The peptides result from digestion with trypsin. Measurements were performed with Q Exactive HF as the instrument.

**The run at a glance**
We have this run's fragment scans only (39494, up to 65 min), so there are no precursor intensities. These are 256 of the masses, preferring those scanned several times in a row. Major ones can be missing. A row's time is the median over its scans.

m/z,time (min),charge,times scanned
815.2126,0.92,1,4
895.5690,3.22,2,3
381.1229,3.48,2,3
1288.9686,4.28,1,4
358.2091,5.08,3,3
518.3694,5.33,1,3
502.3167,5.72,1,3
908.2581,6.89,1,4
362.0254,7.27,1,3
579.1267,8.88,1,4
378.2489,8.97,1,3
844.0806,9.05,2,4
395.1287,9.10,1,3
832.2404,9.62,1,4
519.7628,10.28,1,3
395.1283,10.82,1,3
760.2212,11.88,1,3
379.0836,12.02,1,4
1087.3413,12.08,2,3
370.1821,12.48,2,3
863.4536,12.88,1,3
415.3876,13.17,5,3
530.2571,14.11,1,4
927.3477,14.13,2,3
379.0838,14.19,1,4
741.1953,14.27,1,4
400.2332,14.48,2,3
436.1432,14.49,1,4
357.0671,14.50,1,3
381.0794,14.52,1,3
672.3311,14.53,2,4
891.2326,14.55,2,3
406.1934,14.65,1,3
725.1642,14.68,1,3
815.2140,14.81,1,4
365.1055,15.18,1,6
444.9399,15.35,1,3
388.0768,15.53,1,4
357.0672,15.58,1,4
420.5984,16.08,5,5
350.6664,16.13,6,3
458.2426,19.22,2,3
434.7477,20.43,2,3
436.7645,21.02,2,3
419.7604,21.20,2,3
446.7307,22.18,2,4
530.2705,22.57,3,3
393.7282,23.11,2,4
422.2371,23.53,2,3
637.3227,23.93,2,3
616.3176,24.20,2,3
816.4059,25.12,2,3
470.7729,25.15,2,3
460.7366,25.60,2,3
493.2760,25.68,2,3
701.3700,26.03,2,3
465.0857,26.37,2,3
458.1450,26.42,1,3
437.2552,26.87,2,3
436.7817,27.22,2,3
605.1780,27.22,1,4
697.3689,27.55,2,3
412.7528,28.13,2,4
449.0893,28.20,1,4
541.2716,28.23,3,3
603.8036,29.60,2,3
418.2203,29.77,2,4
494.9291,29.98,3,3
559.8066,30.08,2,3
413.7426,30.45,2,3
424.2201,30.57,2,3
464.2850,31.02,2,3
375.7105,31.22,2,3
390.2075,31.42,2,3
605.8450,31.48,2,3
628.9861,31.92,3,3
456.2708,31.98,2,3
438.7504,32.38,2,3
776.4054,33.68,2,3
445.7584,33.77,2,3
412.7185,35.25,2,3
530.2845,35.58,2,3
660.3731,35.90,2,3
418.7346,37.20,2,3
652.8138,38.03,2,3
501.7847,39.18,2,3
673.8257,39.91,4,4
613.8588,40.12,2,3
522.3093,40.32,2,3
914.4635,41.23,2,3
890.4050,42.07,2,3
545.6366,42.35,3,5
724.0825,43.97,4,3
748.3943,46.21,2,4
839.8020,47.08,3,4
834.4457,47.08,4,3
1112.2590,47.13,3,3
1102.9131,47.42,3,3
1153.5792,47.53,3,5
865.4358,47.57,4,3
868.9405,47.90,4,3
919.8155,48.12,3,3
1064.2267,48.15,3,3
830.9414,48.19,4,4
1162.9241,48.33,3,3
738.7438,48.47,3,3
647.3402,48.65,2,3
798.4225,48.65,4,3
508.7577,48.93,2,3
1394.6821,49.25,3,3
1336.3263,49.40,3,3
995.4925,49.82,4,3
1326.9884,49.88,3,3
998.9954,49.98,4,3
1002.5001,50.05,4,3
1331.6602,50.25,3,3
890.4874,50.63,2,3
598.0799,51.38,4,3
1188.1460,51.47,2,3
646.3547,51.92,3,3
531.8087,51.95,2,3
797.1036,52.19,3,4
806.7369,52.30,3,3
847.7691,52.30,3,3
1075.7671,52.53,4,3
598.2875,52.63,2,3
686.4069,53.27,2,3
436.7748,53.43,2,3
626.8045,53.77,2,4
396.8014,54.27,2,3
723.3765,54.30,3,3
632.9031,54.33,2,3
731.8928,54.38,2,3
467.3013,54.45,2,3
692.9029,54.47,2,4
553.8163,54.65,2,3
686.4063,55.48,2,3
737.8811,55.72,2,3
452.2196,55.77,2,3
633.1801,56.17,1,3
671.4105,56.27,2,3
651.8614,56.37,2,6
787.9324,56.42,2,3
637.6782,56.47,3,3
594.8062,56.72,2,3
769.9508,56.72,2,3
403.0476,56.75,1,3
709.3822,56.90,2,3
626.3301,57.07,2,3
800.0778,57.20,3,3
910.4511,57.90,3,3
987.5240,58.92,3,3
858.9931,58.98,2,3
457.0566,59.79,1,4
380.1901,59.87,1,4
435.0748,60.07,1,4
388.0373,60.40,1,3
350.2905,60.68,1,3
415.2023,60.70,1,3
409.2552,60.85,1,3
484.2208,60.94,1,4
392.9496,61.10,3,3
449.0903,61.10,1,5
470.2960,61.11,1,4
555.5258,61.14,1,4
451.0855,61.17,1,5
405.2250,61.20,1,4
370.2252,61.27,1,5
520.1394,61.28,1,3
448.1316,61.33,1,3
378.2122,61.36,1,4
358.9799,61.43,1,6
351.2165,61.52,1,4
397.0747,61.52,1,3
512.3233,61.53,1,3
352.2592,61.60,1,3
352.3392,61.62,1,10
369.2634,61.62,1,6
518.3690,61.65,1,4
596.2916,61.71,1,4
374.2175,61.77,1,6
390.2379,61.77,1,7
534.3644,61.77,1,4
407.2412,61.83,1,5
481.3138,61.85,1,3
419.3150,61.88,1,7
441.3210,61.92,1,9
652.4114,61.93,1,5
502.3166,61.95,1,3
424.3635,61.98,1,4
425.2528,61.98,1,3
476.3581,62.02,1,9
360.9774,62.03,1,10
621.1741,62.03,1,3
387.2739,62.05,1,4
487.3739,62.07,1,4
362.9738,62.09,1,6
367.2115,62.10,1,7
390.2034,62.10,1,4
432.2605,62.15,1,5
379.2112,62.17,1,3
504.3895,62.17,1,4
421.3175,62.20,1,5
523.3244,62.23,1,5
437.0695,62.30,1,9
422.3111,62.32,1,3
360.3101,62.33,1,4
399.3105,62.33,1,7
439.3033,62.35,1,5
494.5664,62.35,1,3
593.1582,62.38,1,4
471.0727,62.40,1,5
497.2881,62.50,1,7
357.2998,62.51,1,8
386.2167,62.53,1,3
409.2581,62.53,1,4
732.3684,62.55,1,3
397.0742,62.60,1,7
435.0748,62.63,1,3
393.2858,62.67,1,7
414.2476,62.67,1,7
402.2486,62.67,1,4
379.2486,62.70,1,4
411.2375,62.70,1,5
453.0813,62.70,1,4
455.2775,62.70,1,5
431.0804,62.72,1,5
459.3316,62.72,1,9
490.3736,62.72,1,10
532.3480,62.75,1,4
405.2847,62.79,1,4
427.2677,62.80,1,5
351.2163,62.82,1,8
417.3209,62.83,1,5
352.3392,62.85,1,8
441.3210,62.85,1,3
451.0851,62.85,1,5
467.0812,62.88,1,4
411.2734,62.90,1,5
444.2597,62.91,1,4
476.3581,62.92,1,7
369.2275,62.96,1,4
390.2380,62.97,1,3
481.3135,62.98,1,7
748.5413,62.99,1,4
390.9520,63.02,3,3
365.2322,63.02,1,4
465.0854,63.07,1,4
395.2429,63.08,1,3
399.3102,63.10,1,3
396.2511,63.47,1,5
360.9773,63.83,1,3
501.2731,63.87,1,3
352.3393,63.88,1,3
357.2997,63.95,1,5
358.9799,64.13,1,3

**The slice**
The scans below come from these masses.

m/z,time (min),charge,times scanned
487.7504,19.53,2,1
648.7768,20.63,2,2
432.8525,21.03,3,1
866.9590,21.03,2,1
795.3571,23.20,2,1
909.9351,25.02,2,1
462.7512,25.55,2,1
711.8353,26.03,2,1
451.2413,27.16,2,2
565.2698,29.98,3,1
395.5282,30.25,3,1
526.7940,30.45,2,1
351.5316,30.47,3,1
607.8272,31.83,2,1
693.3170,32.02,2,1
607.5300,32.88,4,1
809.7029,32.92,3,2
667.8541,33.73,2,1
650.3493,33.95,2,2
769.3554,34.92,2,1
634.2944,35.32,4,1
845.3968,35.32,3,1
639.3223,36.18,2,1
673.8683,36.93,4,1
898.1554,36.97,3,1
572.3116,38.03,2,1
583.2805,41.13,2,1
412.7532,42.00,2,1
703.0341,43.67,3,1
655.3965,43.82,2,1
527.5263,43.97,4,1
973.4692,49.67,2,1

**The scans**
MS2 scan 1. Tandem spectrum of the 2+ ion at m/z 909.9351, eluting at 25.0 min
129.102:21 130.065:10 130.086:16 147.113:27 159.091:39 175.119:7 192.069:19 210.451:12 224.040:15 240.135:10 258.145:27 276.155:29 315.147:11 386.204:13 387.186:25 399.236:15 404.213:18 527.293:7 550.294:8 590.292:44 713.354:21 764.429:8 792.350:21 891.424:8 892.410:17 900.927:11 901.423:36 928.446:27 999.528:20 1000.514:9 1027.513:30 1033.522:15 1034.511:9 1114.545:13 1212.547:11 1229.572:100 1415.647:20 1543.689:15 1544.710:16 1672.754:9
Rank 1: RIEQGESQVSDWQEK (prob. 0.99)
Peak labels:
- 147.113: y1
- 276.155: y2
- 404.213: y3
- 590.292: y4
- 792.350: y6
- 891.424: y7
- 399.236: b3
- 527.293: b4
- 713.354: b6
- 928.446: b8
- 1027.513: b9
- 1114.545: b10
- 1229.572: b11
- 1415.647: b12
- 1672.754: b14
- 129.102: y1-H2O
- 130.086: y1-NH3
- 258.145: y2-H2O
- 386.204: y3-H2O
- 387.186: y3-NH3
- 1212.547: b11-NH3
- 900.927: precursor-H2O^2
- 901.423: precursor-NH3^2
- 315.147: int. WQ
- 159.091: immonium W

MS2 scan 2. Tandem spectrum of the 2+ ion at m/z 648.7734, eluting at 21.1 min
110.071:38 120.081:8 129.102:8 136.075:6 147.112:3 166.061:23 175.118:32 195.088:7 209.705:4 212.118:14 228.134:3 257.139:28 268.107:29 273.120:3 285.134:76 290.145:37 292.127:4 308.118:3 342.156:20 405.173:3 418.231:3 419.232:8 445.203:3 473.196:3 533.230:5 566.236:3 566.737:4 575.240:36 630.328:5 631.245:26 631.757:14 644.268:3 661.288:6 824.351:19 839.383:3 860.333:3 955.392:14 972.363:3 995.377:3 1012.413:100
Rank 1: FHGMYQQDDR (prob. 0.99)
Peak labels:
- 175.118: y1
- 290.145: y2
- 405.173: y3
- 533.230: y4
- 661.288: y5
- 824.351: y6
- 955.392: y7
- 1012.413: y8
- 575.240: y9^2
- 285.134: b2
- 342.156: b3
- 473.196: b4
- 273.120: y2-NH3
- 644.268: y5-NH3
- 995.377: y8-NH3
- 566.236: y9-H2O^2
- 257.139: a2
- 445.203: a4
- 195.088: int. HG
- 292.127: int. YQ
- 110.071: immonium H
- 120.081: immonium F
- 136.075: immonium Y
- 566.737: y9-H2O^2 isotope

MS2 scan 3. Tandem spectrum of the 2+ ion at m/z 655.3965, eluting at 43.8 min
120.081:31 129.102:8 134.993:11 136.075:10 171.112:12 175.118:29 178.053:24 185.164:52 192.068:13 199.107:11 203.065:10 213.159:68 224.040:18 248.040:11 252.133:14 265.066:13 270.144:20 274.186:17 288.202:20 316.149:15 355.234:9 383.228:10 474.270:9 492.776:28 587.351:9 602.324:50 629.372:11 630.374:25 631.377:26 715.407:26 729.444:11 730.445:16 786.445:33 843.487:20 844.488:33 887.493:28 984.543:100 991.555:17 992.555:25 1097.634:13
Rank 1: LVLPTAIGAAEVR (prob. 0.99)
Peak labels:
- 175.118: y1
- 274.186: y2
- 474.270: y4
- 602.324: y6
- 715.407: y7
- 786.445: y8
- 887.493: y9
- 984.543: y10
- 492.776: y10^2
- 1097.634: y11
- 213.159: b2
- 185.164: a2
- 171.112: int. IG
- 199.107: int. PT
- 252.133: int. PTA-H2O
- 270.144: int. PTA
- 383.228: int. LPTA

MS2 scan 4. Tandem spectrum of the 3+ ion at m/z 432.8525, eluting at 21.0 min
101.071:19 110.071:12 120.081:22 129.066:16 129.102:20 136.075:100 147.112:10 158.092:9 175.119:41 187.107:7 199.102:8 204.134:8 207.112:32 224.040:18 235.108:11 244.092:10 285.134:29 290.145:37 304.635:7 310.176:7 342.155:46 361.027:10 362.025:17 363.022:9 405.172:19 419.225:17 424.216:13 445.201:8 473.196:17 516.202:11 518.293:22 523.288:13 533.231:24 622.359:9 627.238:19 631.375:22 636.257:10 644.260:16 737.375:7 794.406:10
Same neutral mass as scan 2, in a different charge state and at about the same time. Recurring here: that scan's b2, b3, b4, y1, y2, y3 and y4.
Rank 1: FHGMYQQDDR (prob. 0.99)
Peak labels:
- 175.119: y1
- 290.145: y2
- 405.172: y3
- 533.231: y4
- 285.134: b2
- 342.155: b3
- 473.196: b4
- 636.257: b5
- 158.092: y1-NH3
- 516.202: y4-NH3
- 644.260: y5-NH3
- 445.201: a4
- 244.092: int. QD
- 101.071: immonium Q
- 110.071: immonium H
- 120.081: immonium F
- 136.075: immonium Y

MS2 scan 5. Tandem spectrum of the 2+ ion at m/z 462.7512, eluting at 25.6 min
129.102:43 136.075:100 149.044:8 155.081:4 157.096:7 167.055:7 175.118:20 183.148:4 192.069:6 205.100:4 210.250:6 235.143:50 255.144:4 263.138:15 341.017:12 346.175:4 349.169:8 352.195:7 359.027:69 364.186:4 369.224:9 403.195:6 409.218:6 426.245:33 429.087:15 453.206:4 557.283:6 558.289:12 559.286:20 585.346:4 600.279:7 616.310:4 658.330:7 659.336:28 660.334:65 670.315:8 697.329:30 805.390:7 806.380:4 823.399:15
Rank 1: KVPFYDR (prob. 0.98)
Peak labels:
- 175.118: y1
- 453.206: y3
- 600.279: y4
- 697.329: y5
- 349.169: y5^2
- 136.075: immonium Y

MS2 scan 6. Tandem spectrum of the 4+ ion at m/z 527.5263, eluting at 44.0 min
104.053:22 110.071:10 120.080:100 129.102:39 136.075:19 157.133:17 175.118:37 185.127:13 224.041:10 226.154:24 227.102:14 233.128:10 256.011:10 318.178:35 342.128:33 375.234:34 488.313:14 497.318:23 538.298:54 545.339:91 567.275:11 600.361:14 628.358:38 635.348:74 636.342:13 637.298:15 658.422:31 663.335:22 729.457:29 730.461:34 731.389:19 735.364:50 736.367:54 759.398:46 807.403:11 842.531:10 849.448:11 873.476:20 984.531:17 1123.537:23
Rank 1: RGVLAMMPKPEDFPYTVR (prob. 0.99)
Peak labels:
- 175.118: y1
- 375.234: y3
- 538.298: y4
- 635.348: y5
- 318.178: y5^2
- 1123.537: y9
- 497.318: b5
- 628.358: b6
- 759.398: b7
- 663.335: b12^2
- 600.361: a6
- 157.133: int. LA-CO
- 185.127: int. LA
- 226.154: int. PK
- 227.102: int. PE
- 342.128: int. PED
- 567.275: int. PKPED
- 104.053: immonium M
- 120.080: immonium F
- 136.075: immonium Y
Further peaks fit a co-eluting peptide: TGKYDAVIALGTVIR (3+, m/z 526.31): y4 488.313, y5 545.339, y6 658.422, y7 729.457, b7 735.364

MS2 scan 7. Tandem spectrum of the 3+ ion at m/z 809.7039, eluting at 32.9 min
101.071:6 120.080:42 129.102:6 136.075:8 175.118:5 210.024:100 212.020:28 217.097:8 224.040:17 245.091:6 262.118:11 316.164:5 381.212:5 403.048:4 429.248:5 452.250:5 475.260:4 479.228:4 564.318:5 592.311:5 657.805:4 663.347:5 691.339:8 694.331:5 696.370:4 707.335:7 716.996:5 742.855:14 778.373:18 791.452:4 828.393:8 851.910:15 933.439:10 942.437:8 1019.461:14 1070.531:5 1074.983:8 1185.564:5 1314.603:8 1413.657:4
Rank 1: FNQGDYFAAVEDKNHSENVSR (prob. 0.99)
Peak labels:
- 175.118: y1
- 475.260: y4
- 691.339: y6
- 828.393: y7
- 942.437: y8
- 1070.531: y9
- 1185.564: y10
- 1314.603: y11
- 657.805: y11^2
- 1413.657: y12
- 707.335: y12^2
- 742.855: y13^2
- 778.373: y14^2
- 851.910: y15^2
- 933.439: y16^2
- 1019.461: y18^2
- 262.118: b2
- 245.091: b2-NH3
- 101.071: immonium Q
- 120.080: immonium F
- 136.075: immonium Y

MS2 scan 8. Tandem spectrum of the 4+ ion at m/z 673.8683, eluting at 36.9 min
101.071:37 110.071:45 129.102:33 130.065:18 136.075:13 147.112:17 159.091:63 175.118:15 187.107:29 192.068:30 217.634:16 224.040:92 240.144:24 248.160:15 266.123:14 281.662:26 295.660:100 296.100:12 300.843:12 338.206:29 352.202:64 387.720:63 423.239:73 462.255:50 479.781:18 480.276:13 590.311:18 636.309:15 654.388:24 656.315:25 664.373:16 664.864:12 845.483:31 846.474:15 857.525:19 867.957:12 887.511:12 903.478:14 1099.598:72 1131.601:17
Rank 1: ARPHQLAAIIEQHQPDVIGLQETK (prob. 0.90)
Peak labels:
- 147.112: y1
- 248.160: y2
- 887.511: y8
- 1099.598: y10
- 867.957: y15^2
- 462.255: b4
- 590.311: b5
- 295.660: b5^2
- 352.202: b6^2
- 387.720: b7^2
- 423.239: b8^2
- 479.781: b9^2
- 903.478: b16^2
- 129.102: y1-H2O
- 266.123: int. HQ
- 101.071: immonium Q
- 110.071: immonium H

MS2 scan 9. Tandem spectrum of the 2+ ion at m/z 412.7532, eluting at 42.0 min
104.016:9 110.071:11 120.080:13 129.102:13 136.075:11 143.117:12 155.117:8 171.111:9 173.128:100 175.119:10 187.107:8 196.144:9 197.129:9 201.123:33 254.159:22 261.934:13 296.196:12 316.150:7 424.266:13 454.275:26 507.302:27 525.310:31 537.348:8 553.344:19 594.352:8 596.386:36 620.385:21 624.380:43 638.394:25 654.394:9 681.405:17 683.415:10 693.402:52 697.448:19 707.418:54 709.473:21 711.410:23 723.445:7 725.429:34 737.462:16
Rank 1: VTAVHVAK (prob. 0.95)
Peak labels:
- 454.275: y4
- 553.344: y5
- 624.380: y6
- 725.429: y7
- 201.123: b2
- 129.102: y1-H2O
- 707.418: y7-H2O
- 173.128: a2
- 110.071: immonium H

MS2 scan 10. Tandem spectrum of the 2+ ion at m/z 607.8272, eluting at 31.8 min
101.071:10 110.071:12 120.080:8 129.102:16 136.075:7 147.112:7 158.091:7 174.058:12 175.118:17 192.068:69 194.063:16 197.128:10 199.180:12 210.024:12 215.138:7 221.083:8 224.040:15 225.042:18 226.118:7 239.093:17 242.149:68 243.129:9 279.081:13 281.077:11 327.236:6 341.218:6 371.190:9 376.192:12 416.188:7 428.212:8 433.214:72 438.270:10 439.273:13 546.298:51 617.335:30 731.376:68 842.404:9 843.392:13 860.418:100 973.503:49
Rank 1: GAIIENAIGGSGR (prob. 0.99)
Peak labels:
- 175.118: y1
- 376.192: y4
- 433.214: y5
- 546.298: y6
- 617.335: y7
- 731.376: y8
- 860.418: y9
- 973.503: y10
- 242.149: b3
- 158.091: y1-NH3
- 416.188: y5-NH3
- 842.404: y9-H2O
- 843.392: y9-NH3
- 101.071: a2
- 428.212: int. IENA

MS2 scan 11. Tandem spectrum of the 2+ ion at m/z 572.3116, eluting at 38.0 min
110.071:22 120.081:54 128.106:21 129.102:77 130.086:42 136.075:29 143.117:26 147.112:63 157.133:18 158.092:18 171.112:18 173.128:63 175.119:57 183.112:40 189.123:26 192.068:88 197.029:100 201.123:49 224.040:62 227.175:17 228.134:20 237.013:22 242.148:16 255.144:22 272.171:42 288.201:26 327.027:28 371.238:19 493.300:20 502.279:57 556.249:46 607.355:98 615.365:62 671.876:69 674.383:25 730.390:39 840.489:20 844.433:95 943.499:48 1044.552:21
Rank 1: VTVNDIMVPR (prob. 0.99)
Peak labels:
- 175.119: y1
- 272.171: y2
- 371.238: y3
- 502.279: y4
- 615.365: y5
- 730.390: y6
- 844.433: y7
- 943.499: y8
- 1044.552: y9
- 201.123: b2
- 158.092: y1-NH3
- 255.144: y2-NH3
- 183.112: b2-H2O
- 173.128: a2

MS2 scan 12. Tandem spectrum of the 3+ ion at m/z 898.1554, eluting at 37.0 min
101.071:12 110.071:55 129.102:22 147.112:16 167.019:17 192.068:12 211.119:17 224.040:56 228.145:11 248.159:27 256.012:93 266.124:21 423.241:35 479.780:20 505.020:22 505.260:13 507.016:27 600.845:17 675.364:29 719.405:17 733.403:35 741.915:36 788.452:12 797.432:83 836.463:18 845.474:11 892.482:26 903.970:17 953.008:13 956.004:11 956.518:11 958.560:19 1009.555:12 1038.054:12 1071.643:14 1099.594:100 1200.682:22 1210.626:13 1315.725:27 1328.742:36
Same neutral mass as scan 8, in a different charge state and at about the same time. Shared peaks include that scan's b8^2, b9^2, y1, y2 and y10.
Rank 1: ARPHQLAAIIEQHQPDVIGLQETK (prob. 0.99)
Peak labels:
- 147.112: y1
- 248.159: y2
- 505.260: y4
- 675.364: y6
- 788.452: y7
- 1099.594: y10
- 228.145: b2
- 845.474: b8
- 423.241: b8^2
- 958.560: b9
- 479.780: b9^2
- 1071.643: b10
- 1200.682: b11
- 600.845: b11^2
- 1328.742: b12
- 733.403: b13^2
- 797.432: b14^2
- 953.008: b17^2
- 1009.555: b18^2
- 1038.054: b19^2
- 129.102: y1-H2O
- 1210.626: y11-NH3
- 211.119: b2-NH3
- 892.482: precursor-NH3^3
- 266.124: int. HQ
- 101.071: immonium Q
- 110.071: immonium H

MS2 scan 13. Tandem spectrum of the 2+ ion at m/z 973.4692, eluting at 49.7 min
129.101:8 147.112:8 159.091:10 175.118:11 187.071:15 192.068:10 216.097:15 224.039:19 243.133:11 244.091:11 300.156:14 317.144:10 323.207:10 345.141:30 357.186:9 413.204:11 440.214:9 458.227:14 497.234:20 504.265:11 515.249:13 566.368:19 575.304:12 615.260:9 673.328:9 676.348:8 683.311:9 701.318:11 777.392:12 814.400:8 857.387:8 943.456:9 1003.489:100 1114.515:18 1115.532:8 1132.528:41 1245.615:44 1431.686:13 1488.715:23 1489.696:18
Rank 1: TGGELGWLEPETTADELK (prob. 0.99)
Peak labels:
- 147.112: y1
- 504.265: y4
- 575.304: y5
- 676.348: y6
- 777.392: y7
- 1003.489: y9
- 1132.528: y10
- 1245.615: y11
- 1431.686: y12
- 1488.715: y13
- 216.097: b3
- 345.141: b4
- 458.227: b5
- 515.249: b6
- 701.318: b7
- 814.400: b8
- 943.456: b9
- 129.101: y1-H2O
- 1114.515: y10-H2O
- 1115.532: y10-NH3
- 440.214: b5-H2O
- 497.234: b6-H2O
- 683.311: b7-H2O
- 317.144: a4
- 673.328: a7
- 187.071: int. GE
- 243.133: int. EL
- 244.091: int. GGE
- 300.156: int. GEL
- 615.260: int. PETTAD
- 159.091: immonium W

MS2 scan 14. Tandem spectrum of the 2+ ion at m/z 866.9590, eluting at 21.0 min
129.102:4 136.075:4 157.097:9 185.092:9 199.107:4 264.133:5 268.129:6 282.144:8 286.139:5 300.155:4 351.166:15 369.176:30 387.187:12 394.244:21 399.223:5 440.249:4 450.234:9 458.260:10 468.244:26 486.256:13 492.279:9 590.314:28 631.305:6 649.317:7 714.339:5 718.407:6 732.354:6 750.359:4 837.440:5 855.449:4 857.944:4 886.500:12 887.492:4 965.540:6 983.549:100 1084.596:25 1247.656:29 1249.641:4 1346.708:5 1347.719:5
Rank 1: SPTTVYTPPAKPSSTAK (prob. 0.99)
Peak labels:
- 590.314: y6
- 718.407: y7
- 886.500: y9
- 983.549: y10
- 492.279: y10^2
- 1084.596: y11
- 1247.656: y12
- 185.092: b2
- 286.139: b3
- 387.187: b4
- 486.256: b5
- 649.317: b6
- 750.359: b7
- 129.102: y1-H2O
- 965.540: y10-H2O
- 268.129: b3-H2O
- 369.176: b4-H2O
- 468.244: b5-H2O
- 631.305: b6-H2O
- 732.354: b7-H2O
- 157.097: a2
- 458.260: a5
- 857.944: precursor-H2O^2
- 199.107: int. PT
- 282.144: int. PTT-H2O
- 300.155: int. PTT
- 394.244: int. PPAK
- 399.223: int. PTTV
- 136.075: immonium Y

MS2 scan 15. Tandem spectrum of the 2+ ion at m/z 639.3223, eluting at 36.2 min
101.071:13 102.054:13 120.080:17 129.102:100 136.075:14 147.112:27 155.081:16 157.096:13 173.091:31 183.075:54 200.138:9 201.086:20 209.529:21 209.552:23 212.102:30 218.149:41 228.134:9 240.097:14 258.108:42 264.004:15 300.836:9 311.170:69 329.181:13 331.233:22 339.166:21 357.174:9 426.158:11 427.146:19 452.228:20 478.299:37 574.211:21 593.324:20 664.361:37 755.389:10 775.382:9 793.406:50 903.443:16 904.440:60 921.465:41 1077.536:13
Rank 1: EAGVQEADFLAK (prob. 0.99)
Peak labels:
- 147.112: y1
- 218.149: y2
- 331.233: y3
- 478.299: y4
- 593.324: y5
- 664.361: y6
- 793.406: y7
- 921.465: y8
- 201.086: b2
- 258.108: b3
- 357.174: b4
- 129.102: y1-H2O
- 200.138: y2-H2O
- 903.443: y8-H2O
- 904.440: y8-NH3
- 452.228: y8-H2O^2
- 183.075: b2-H2O
- 240.097: b3-H2O
- 339.166: b4-H2O
- 102.054: a1
- 173.091: a2
- 329.181: a4
- 157.096: int. GV
- 228.134: int. VQ
- 101.071: immonium Q
- 120.080: immonium F

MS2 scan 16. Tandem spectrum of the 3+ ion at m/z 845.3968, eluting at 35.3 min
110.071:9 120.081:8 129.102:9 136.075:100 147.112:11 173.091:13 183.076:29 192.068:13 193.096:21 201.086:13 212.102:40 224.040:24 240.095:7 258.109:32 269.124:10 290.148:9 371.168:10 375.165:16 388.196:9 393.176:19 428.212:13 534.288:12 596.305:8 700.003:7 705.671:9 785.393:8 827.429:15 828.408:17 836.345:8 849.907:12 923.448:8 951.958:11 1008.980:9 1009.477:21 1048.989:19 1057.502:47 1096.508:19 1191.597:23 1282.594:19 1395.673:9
Rank 1: EAGYPNGFTTTLWSSHNHSTAQK (prob. 0.99)
Peak labels:
- 147.112: y1
- 534.288: y5
- 785.393: y7
- 1009.477: y9
- 1096.508: y10
- 1282.594: y11
- 1395.673: y12
- 849.907: y15^2
- 923.448: y16^2
- 951.958: y17^2
- 1008.980: y18^2
- 1057.502: y19^2
- 201.086: b2
- 258.109: b3
- 836.345: b8
- 129.102: y1-H2O
- 1048.989: y19-NH3^2
- 183.076: b2-H2O
- 240.095: b3-H2O
- 173.091: a2
- 212.102: int. PN
- 269.124: int. PNG
- 375.165: int. YPN
- 110.071: immonium H
- 120.081: immonium F
- 136.075: immonium Y

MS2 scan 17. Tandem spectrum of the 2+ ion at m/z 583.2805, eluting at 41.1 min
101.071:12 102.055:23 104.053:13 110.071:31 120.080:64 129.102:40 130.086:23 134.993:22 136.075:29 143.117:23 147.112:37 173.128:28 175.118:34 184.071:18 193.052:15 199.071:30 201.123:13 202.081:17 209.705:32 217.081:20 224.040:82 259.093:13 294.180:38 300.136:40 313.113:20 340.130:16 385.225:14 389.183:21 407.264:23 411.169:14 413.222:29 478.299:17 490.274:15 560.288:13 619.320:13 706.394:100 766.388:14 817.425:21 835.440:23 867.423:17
Rank 1: GGSEEPMALFK (prob. 0.99)
Peak labels:
- 147.112: y1
- 294.180: y2
- 407.264: y3
- 478.299: y4
- 706.394: y6
- 835.440: y7
- 202.081: b3
- 129.102: y1-H2O
- 130.086: y1-NH3
- 817.425: y7-H2O
- 184.071: b3-H2O
- 313.113: b4-H2O
- 300.136: int. PMA
- 413.222: int. PMAL
- 560.288: int. PMALF
- 102.055: immonium E
- 104.053: immonium M
- 120.080: immonium F

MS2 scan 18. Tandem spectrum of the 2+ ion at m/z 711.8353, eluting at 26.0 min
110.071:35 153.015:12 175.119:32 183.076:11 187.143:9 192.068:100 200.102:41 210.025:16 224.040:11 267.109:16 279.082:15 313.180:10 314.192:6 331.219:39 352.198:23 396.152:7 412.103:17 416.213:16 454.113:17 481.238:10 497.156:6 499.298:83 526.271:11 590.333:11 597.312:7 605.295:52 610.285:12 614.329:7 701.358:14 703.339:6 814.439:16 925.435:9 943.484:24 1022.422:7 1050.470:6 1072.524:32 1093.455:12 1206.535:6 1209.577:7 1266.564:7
Rank 1: unknown
Seems to contain ions of: TLHEELSDPVQR (2+, m/z 712.37): y1 175.119, b3 352.198, b4 481.238, y4 499.298, b5 610.285, y5 614.329, y6 701.358, y7 814.439, y8 943.484, y9 1072.524

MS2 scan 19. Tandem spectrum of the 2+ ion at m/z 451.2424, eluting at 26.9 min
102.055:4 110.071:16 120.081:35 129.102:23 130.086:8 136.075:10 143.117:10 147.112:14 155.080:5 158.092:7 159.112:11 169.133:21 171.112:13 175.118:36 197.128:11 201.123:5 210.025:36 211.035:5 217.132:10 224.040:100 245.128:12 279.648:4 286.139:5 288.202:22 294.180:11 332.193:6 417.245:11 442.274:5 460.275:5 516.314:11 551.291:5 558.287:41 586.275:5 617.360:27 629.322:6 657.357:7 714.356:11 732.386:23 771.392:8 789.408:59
Rank 1: FPVPEANK (prob. 0.98)
Peak labels:
- 147.112: y1
- 332.193: y3
- 558.287: y5
- 279.648: y5^2
- 657.357: y6
- 245.128: b2
- 129.102: y1-H2O
- 130.086: y1-NH3
- 217.132: a2
- 294.180: int. PVP
- 102.055: immonium E
- 120.081: immonium F

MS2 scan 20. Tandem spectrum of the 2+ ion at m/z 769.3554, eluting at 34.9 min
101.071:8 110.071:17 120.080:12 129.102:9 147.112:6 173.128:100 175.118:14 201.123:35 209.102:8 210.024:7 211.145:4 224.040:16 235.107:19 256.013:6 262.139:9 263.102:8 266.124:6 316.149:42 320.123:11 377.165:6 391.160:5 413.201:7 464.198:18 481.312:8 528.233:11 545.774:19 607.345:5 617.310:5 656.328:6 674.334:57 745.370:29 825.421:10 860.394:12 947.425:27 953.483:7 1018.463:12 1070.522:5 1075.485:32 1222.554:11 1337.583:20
Rank 1: TVDFGASDAPLSDDK (prob. 0.99)
Peak labels:
- 147.112: y1
- 262.139: y2
- 377.165: y3
- 464.198: y4
- 674.334: y6
- 745.370: y7
- 860.394: y8
- 947.425: y9
- 1018.463: y10
- 1075.485: y11
- 1222.554: y12
- 1337.583: y13
- 201.123: b2
- 316.149: b3
- 129.102: y1-H2O
- 656.328: y6-H2O
- 173.128: a2
- 211.145: int. PL
- 235.107: int. DF-CO
- 263.102: int. DF
- 320.123: int. DFG
- 391.160: int. DFGA
- 413.201: int. PLSD
- 120.080: immonium F

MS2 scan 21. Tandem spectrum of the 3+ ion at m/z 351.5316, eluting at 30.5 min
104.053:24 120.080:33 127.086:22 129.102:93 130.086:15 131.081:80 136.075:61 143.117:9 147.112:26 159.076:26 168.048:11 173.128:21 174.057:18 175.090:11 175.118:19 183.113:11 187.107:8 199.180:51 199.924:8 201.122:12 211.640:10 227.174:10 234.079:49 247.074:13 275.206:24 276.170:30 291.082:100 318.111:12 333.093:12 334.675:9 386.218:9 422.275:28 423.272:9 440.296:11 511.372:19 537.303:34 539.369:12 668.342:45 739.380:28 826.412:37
Rank 1: ILSAMDFKK (prob. 0.99)
Peak labels:
- 147.112: y1
- 275.206: y2
- 422.275: y3
- 211.640: y3^2
- 537.303: y4
- 668.342: y5
- 334.675: y5^2
- 739.380: y6
- 826.412: y7
- 227.174: b2
- 129.102: y1-H2O
- 130.086: y1-NH3
- 199.180: a2
- 318.111: int. AMD
- 104.053: immonium M
- 120.080: immonium F

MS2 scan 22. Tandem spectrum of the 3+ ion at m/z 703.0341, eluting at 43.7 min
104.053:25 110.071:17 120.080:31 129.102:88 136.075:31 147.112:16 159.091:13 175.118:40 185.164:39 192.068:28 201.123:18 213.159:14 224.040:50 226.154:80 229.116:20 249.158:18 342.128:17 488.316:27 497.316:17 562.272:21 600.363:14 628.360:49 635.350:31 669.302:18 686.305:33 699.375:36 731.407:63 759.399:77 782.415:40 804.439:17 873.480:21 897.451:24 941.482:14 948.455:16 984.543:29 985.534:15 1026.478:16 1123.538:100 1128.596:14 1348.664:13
Same neutral mass as scan 6, in a different charge state and at about the same time. Recurring here: scan 6's b5, b6, b7, y1, y5 and y9.
Rank 1: RGVLAMMPKPEDFPYTVR (prob. 0.99)
Peak labels:
- 175.118: y1
- 635.350: y5
- 782.415: y6
- 897.451: y7
- 1026.478: y8
- 1123.538: y9
- 562.272: y9^2
- 497.316: b5
- 628.360: b6
- 759.399: b7
- 984.543: b9
- 600.363: a6
- 731.407: a7
- 185.164: int. VL-CO
- 201.123: int. TV
- 213.159: int. VL
- 226.154: int. PK
- 342.128: int. PED
- 104.053: immonium M
- 120.080: immonium F
- 136.075: immonium Y

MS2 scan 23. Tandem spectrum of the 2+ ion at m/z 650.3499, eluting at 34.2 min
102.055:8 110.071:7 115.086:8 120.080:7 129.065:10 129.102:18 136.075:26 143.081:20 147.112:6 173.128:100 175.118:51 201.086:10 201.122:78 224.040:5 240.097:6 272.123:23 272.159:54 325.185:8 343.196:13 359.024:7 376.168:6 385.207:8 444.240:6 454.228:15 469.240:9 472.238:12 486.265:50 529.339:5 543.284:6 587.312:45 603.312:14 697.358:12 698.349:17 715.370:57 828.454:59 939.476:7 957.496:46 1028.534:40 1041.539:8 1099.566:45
Rank 1: SLAAEIQTPVDR (prob. 0.99)
Peak labels:
- 175.118: y1
- 486.265: y4
- 587.312: y5
- 715.370: y6
- 828.454: y7
- 957.496: y8
- 1028.534: y9
- 1099.566: y10
- 201.122: b2
- 272.159: b3
- 343.196: b4
- 472.238: b5
- 469.240: y4-NH3
- 697.358: y6-H2O
- 698.349: y6-NH3
- 939.476: y8-H2O
- 325.185: b4-H2O
- 454.228: b5-H2O
- 173.128: a2
- 444.240: a5
- 115.086: int. AA-CO
- 143.081: int. AA
- 201.086: int. AE
- 272.123: int. AAE
- 385.207: int. LAAE
- 102.055: immonium E

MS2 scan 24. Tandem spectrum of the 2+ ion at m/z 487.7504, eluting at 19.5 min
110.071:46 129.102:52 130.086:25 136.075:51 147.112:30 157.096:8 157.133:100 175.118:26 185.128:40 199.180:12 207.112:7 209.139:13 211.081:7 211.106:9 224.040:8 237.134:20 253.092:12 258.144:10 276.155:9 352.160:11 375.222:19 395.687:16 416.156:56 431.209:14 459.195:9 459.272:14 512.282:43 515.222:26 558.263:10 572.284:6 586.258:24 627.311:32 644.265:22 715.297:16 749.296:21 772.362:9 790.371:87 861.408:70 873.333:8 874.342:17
Rank 1: LAYDHVEK (prob. 0.99)
Peak labels:
- 147.112: y1
- 276.155: y2
- 375.222: y3
- 512.282: y4
- 627.311: y5
- 790.371: y6
- 395.687: y6^2
- 861.408: y7
- 431.209: y7^2
- 185.128: b2
- 129.102: y1-H2O
- 130.086: y1-NH3
- 258.144: y2-H2O
- 772.362: y6-H2O
- 157.133: a2
- 209.139: int. HV-CO
- 237.134: int. HV
- 253.092: int. DH
- 352.160: int. DHV
- 416.156: int. YDH
- 515.222: int. YDHV
- 110.071: immonium H
- 136.075: immonium Y

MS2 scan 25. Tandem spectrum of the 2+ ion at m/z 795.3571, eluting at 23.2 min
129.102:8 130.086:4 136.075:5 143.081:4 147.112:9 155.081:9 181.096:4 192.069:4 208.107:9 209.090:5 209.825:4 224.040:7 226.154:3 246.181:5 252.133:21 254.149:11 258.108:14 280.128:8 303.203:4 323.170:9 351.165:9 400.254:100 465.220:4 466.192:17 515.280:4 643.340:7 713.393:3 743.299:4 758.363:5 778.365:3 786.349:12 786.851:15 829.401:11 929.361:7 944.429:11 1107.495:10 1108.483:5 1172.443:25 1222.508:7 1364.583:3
Rank 1: QPAADYDADQDPGVK (prob. 0.99)
Peak labels:
- 147.112: y1
- 246.181: y2
- 303.203: y3
- 400.254: y4
- 515.280: y5
- 643.340: y6
- 758.363: y7
- 829.401: y8
- 944.429: y9
- 1107.495: y10
- 1222.508: y11
- 1364.583: y13
- 129.102: y1-H2O
- 130.086: y1-NH3
- 208.107: b2-H2O
- 209.090: b2-NH3
- 280.128: b3-NH3
- 351.165: b4-NH3
- 466.192: b5-NH3
- 743.299: b7-H2O
- 929.361: b9-H2O
- 1172.443: b11-H2O
- 786.349: precursor-H2O^2
- 786.851: precursor-NH3^2
- 143.081: int. AA
- 155.081: int. PG
- 254.149: int. PGV
- 258.108: int. AAD
- 136.075: immonium Y

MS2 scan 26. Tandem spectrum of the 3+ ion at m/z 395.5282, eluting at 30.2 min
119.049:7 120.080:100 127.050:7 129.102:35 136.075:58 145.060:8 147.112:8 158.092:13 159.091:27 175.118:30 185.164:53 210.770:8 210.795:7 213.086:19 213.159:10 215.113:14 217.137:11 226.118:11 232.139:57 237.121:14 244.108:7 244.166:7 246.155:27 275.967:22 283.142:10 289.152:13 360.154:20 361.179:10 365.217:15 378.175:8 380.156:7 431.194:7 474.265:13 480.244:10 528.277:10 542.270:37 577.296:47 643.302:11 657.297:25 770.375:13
Rank 1: DGNKLDFYGR (prob. 0.99)
Peak labels:
- 175.118: y1
- 232.139: y2
- 542.270: y4
- 657.297: y5
- 770.375: y6
- 528.277: b5
- 643.302: b6
- 158.092: y1-NH3
- 215.113: y2-NH3
- 378.175: y3-NH3
- 145.060: a2
- 120.080: immonium F
- 136.075: immonium Y

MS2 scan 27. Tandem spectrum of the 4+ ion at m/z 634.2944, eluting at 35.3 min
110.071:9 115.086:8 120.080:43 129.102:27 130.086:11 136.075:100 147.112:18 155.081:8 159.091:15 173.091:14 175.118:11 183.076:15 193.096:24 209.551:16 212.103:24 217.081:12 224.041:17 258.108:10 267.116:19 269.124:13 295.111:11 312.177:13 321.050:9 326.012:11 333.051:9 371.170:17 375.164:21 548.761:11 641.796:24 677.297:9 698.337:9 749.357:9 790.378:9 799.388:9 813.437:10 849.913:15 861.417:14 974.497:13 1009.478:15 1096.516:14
The same neutral mass as scan 16, in a different charge state and at about the same time. Recurring here: that scan's b3, y1, y9, y10 and y15^2.
Rank 1: EAGYPNGFTTTLWSSHNHSTAQK (prob. 0.90)
Peak labels:
- 147.112: y1
- 1009.478: y9
- 1096.516: y10
- 548.761: y10^2
- 641.796: y11^2
- 698.337: y12^2
- 799.388: y14^2
- 849.913: y15^2
- 258.108: b3
- 129.102: y1-H2O
- 130.086: y1-NH3
- 790.378: y14-H2O^2
- 183.076: b2-H2O
- 173.091: a2
- 212.103: int. PN
- 269.124: int. PNG
- 375.164: int. YPN
- 110.071: immonium H
- 120.080: immonium F
- 136.075: immonium Y
- 159.091: immonium W

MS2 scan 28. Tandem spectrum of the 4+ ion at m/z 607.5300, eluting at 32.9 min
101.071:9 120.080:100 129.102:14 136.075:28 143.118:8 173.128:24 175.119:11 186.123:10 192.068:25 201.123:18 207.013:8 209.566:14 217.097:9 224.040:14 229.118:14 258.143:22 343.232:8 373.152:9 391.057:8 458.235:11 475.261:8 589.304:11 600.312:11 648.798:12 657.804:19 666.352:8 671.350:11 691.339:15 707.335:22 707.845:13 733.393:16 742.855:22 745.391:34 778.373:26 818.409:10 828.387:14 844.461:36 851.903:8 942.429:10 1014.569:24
The same neutral mass as scan 7, at another charge and at about the same time. Recurring here: scan 7's y6, y7, y8, y11^2, y12^2, y13^2, y14^2 and y15^2.
Rank 1: FNQGDYFAAVEDKNHSENVSR (prob. 0.99)
Peak labels:
- 175.119: y1
- 475.261: y4
- 691.339: y6
- 828.387: y7
- 942.429: y8
- 657.804: y11^2
- 707.335: y12^2
- 742.855: y13^2
- 778.373: y14^2
- 851.903: y15^2
- 458.235: y4-NH3
- 648.798: y11-H2O^2
- 373.152: b3-NH3
- 201.123: int. VE-CO
- 229.118: int. VE
- 101.071: immonium Q
- 120.080: immonium F
- 136.075: immonium Y

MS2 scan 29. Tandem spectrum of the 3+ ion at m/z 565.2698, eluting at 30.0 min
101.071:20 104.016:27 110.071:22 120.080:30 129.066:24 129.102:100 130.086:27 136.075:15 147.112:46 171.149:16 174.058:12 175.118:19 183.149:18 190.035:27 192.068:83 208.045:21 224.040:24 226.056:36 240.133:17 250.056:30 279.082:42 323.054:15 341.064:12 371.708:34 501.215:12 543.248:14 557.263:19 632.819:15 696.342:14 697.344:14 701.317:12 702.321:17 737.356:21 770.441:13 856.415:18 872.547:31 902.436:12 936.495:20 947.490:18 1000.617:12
Rank 1: unknown

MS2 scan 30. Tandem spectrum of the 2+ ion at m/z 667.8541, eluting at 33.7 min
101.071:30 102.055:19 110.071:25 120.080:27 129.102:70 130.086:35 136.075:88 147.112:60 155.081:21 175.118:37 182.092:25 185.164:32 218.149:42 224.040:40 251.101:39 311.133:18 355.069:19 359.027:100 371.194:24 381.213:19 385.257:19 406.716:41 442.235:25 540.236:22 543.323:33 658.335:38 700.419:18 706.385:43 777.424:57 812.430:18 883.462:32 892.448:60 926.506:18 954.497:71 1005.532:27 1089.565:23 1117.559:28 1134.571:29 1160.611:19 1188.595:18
Rank 1: RDLEQVAAAYAK (prob. 0.99)
Peak labels:
- 147.112: y1
- 218.149: y2
- 381.213: y3
- 371.194: b6^2
- 812.430: b7
- 406.716: b7^2
- 883.462: b8
- 442.235: b8^2
- 954.497: b9
- 1117.559: b10
- 1188.595: b11
- 129.102: y1-H2O
- 130.086: y1-NH3
- 926.506: a9
- 1089.565: a10
- 1160.611: a11
- 101.071: immonium Q
- 102.055: immonium E
- 136.075: immonium Y

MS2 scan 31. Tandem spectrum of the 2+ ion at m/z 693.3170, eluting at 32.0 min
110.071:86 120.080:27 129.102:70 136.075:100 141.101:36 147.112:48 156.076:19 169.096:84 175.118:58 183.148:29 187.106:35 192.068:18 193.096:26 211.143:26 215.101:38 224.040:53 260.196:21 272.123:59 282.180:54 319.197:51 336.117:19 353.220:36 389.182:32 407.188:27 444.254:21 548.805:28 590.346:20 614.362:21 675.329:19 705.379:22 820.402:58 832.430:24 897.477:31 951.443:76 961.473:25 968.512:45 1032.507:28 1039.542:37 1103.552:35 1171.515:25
Rank 1: VDGYMDDSAITAK (prob. 0.99)
Peak labels:
- 147.112: y1
- 319.197: y3
- 590.346: y6
- 705.379: y7
- 820.402: y8
- 951.443: y9
- 1171.515: y11
- 215.101: b2
- 272.123: b3
- 129.102: y1-H2O
- 187.106: a2
- 336.117: int. DGY
- 136.075: immonium Y

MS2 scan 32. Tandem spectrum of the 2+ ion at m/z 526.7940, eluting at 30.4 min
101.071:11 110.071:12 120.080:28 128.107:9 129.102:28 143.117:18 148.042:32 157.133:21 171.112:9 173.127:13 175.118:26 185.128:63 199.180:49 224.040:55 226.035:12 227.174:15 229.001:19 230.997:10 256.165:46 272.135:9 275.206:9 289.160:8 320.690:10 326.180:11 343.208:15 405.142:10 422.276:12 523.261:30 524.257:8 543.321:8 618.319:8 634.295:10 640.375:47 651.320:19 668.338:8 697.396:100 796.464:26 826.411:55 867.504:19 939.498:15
The same neutral mass as scan 21, at another charge and at about the same time. Recurring here: that scan's b2, y2, y3, y5 and y7.
Rank 1: ILSAMDFKK (prob. 0.99)
Peak labels:
- 275.206: y2
- 422.276: y3
- 668.338: y5
- 826.411: y7
- 939.498: y8
- 227.174: b2
- 129.102: y1-H2O
- 651.320: y5-NH3
- 199.180: a2
- 405.142: int. SAMD
- 120.080: immonium F
Further peaks fit a co-eluting peptide: LAAVGPSLPAR (2+, m/z 526.32): y1 175.118, b2 185.128, b3 256.165, y3 343.208, y5 543.321, y6 640.375, y7 697.396, y8 796.464, y9 867.504

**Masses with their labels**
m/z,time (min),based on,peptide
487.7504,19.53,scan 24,LAYDHVEK
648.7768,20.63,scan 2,FHGMYQQDDR
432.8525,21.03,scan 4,FHGMYQQDDR
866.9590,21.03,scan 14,SPTTVYTPPAKPSSTAK
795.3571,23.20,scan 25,QPAADYDADQDPGVK
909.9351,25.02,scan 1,RIEQGESQVSDWQEK
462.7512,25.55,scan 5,KVPFYDR
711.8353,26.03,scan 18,unassigned
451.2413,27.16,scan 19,FPVPEANK
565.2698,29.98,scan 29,unassigned
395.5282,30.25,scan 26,DGNKLDFYGR
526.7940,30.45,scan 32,ILSAMDFKK
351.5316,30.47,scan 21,ILSAMDFKK
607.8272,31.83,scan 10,GAIIENAIGGSGR
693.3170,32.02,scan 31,VDGYMDDSAITAK
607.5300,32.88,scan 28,FNQGDYFAAVEDKNHSENVSR
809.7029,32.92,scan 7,FNQGDYFAAVEDKNHSENVSR
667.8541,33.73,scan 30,RDLEQVAAAYAK
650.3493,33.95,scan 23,SLAAEIQTPVDR
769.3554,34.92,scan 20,TVDFGASDAPLSDDK
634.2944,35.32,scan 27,EAGYPNGFTTTLWSSHNHSTAQK
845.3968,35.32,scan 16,EAGYPNGFTTTLWSSHNHSTAQK
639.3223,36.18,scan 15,EAGVQEADFLAK
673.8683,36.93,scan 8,ARPHQLAAIIEQHQPDVIGLQETK
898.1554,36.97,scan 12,ARPHQLAAIIEQHQPDVIGLQETK
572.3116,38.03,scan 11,VTVNDIMVPR
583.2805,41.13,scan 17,GGSEEPMALFK
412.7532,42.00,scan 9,VTAVHVAK
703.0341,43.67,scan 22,RGVLAMMPKPEDFPYTVR
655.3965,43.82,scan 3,LVLPTAIGAAEVR
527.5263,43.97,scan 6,RGVLAMMPKPEDFPYTVR
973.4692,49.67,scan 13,TGGELGWLEPETTADELK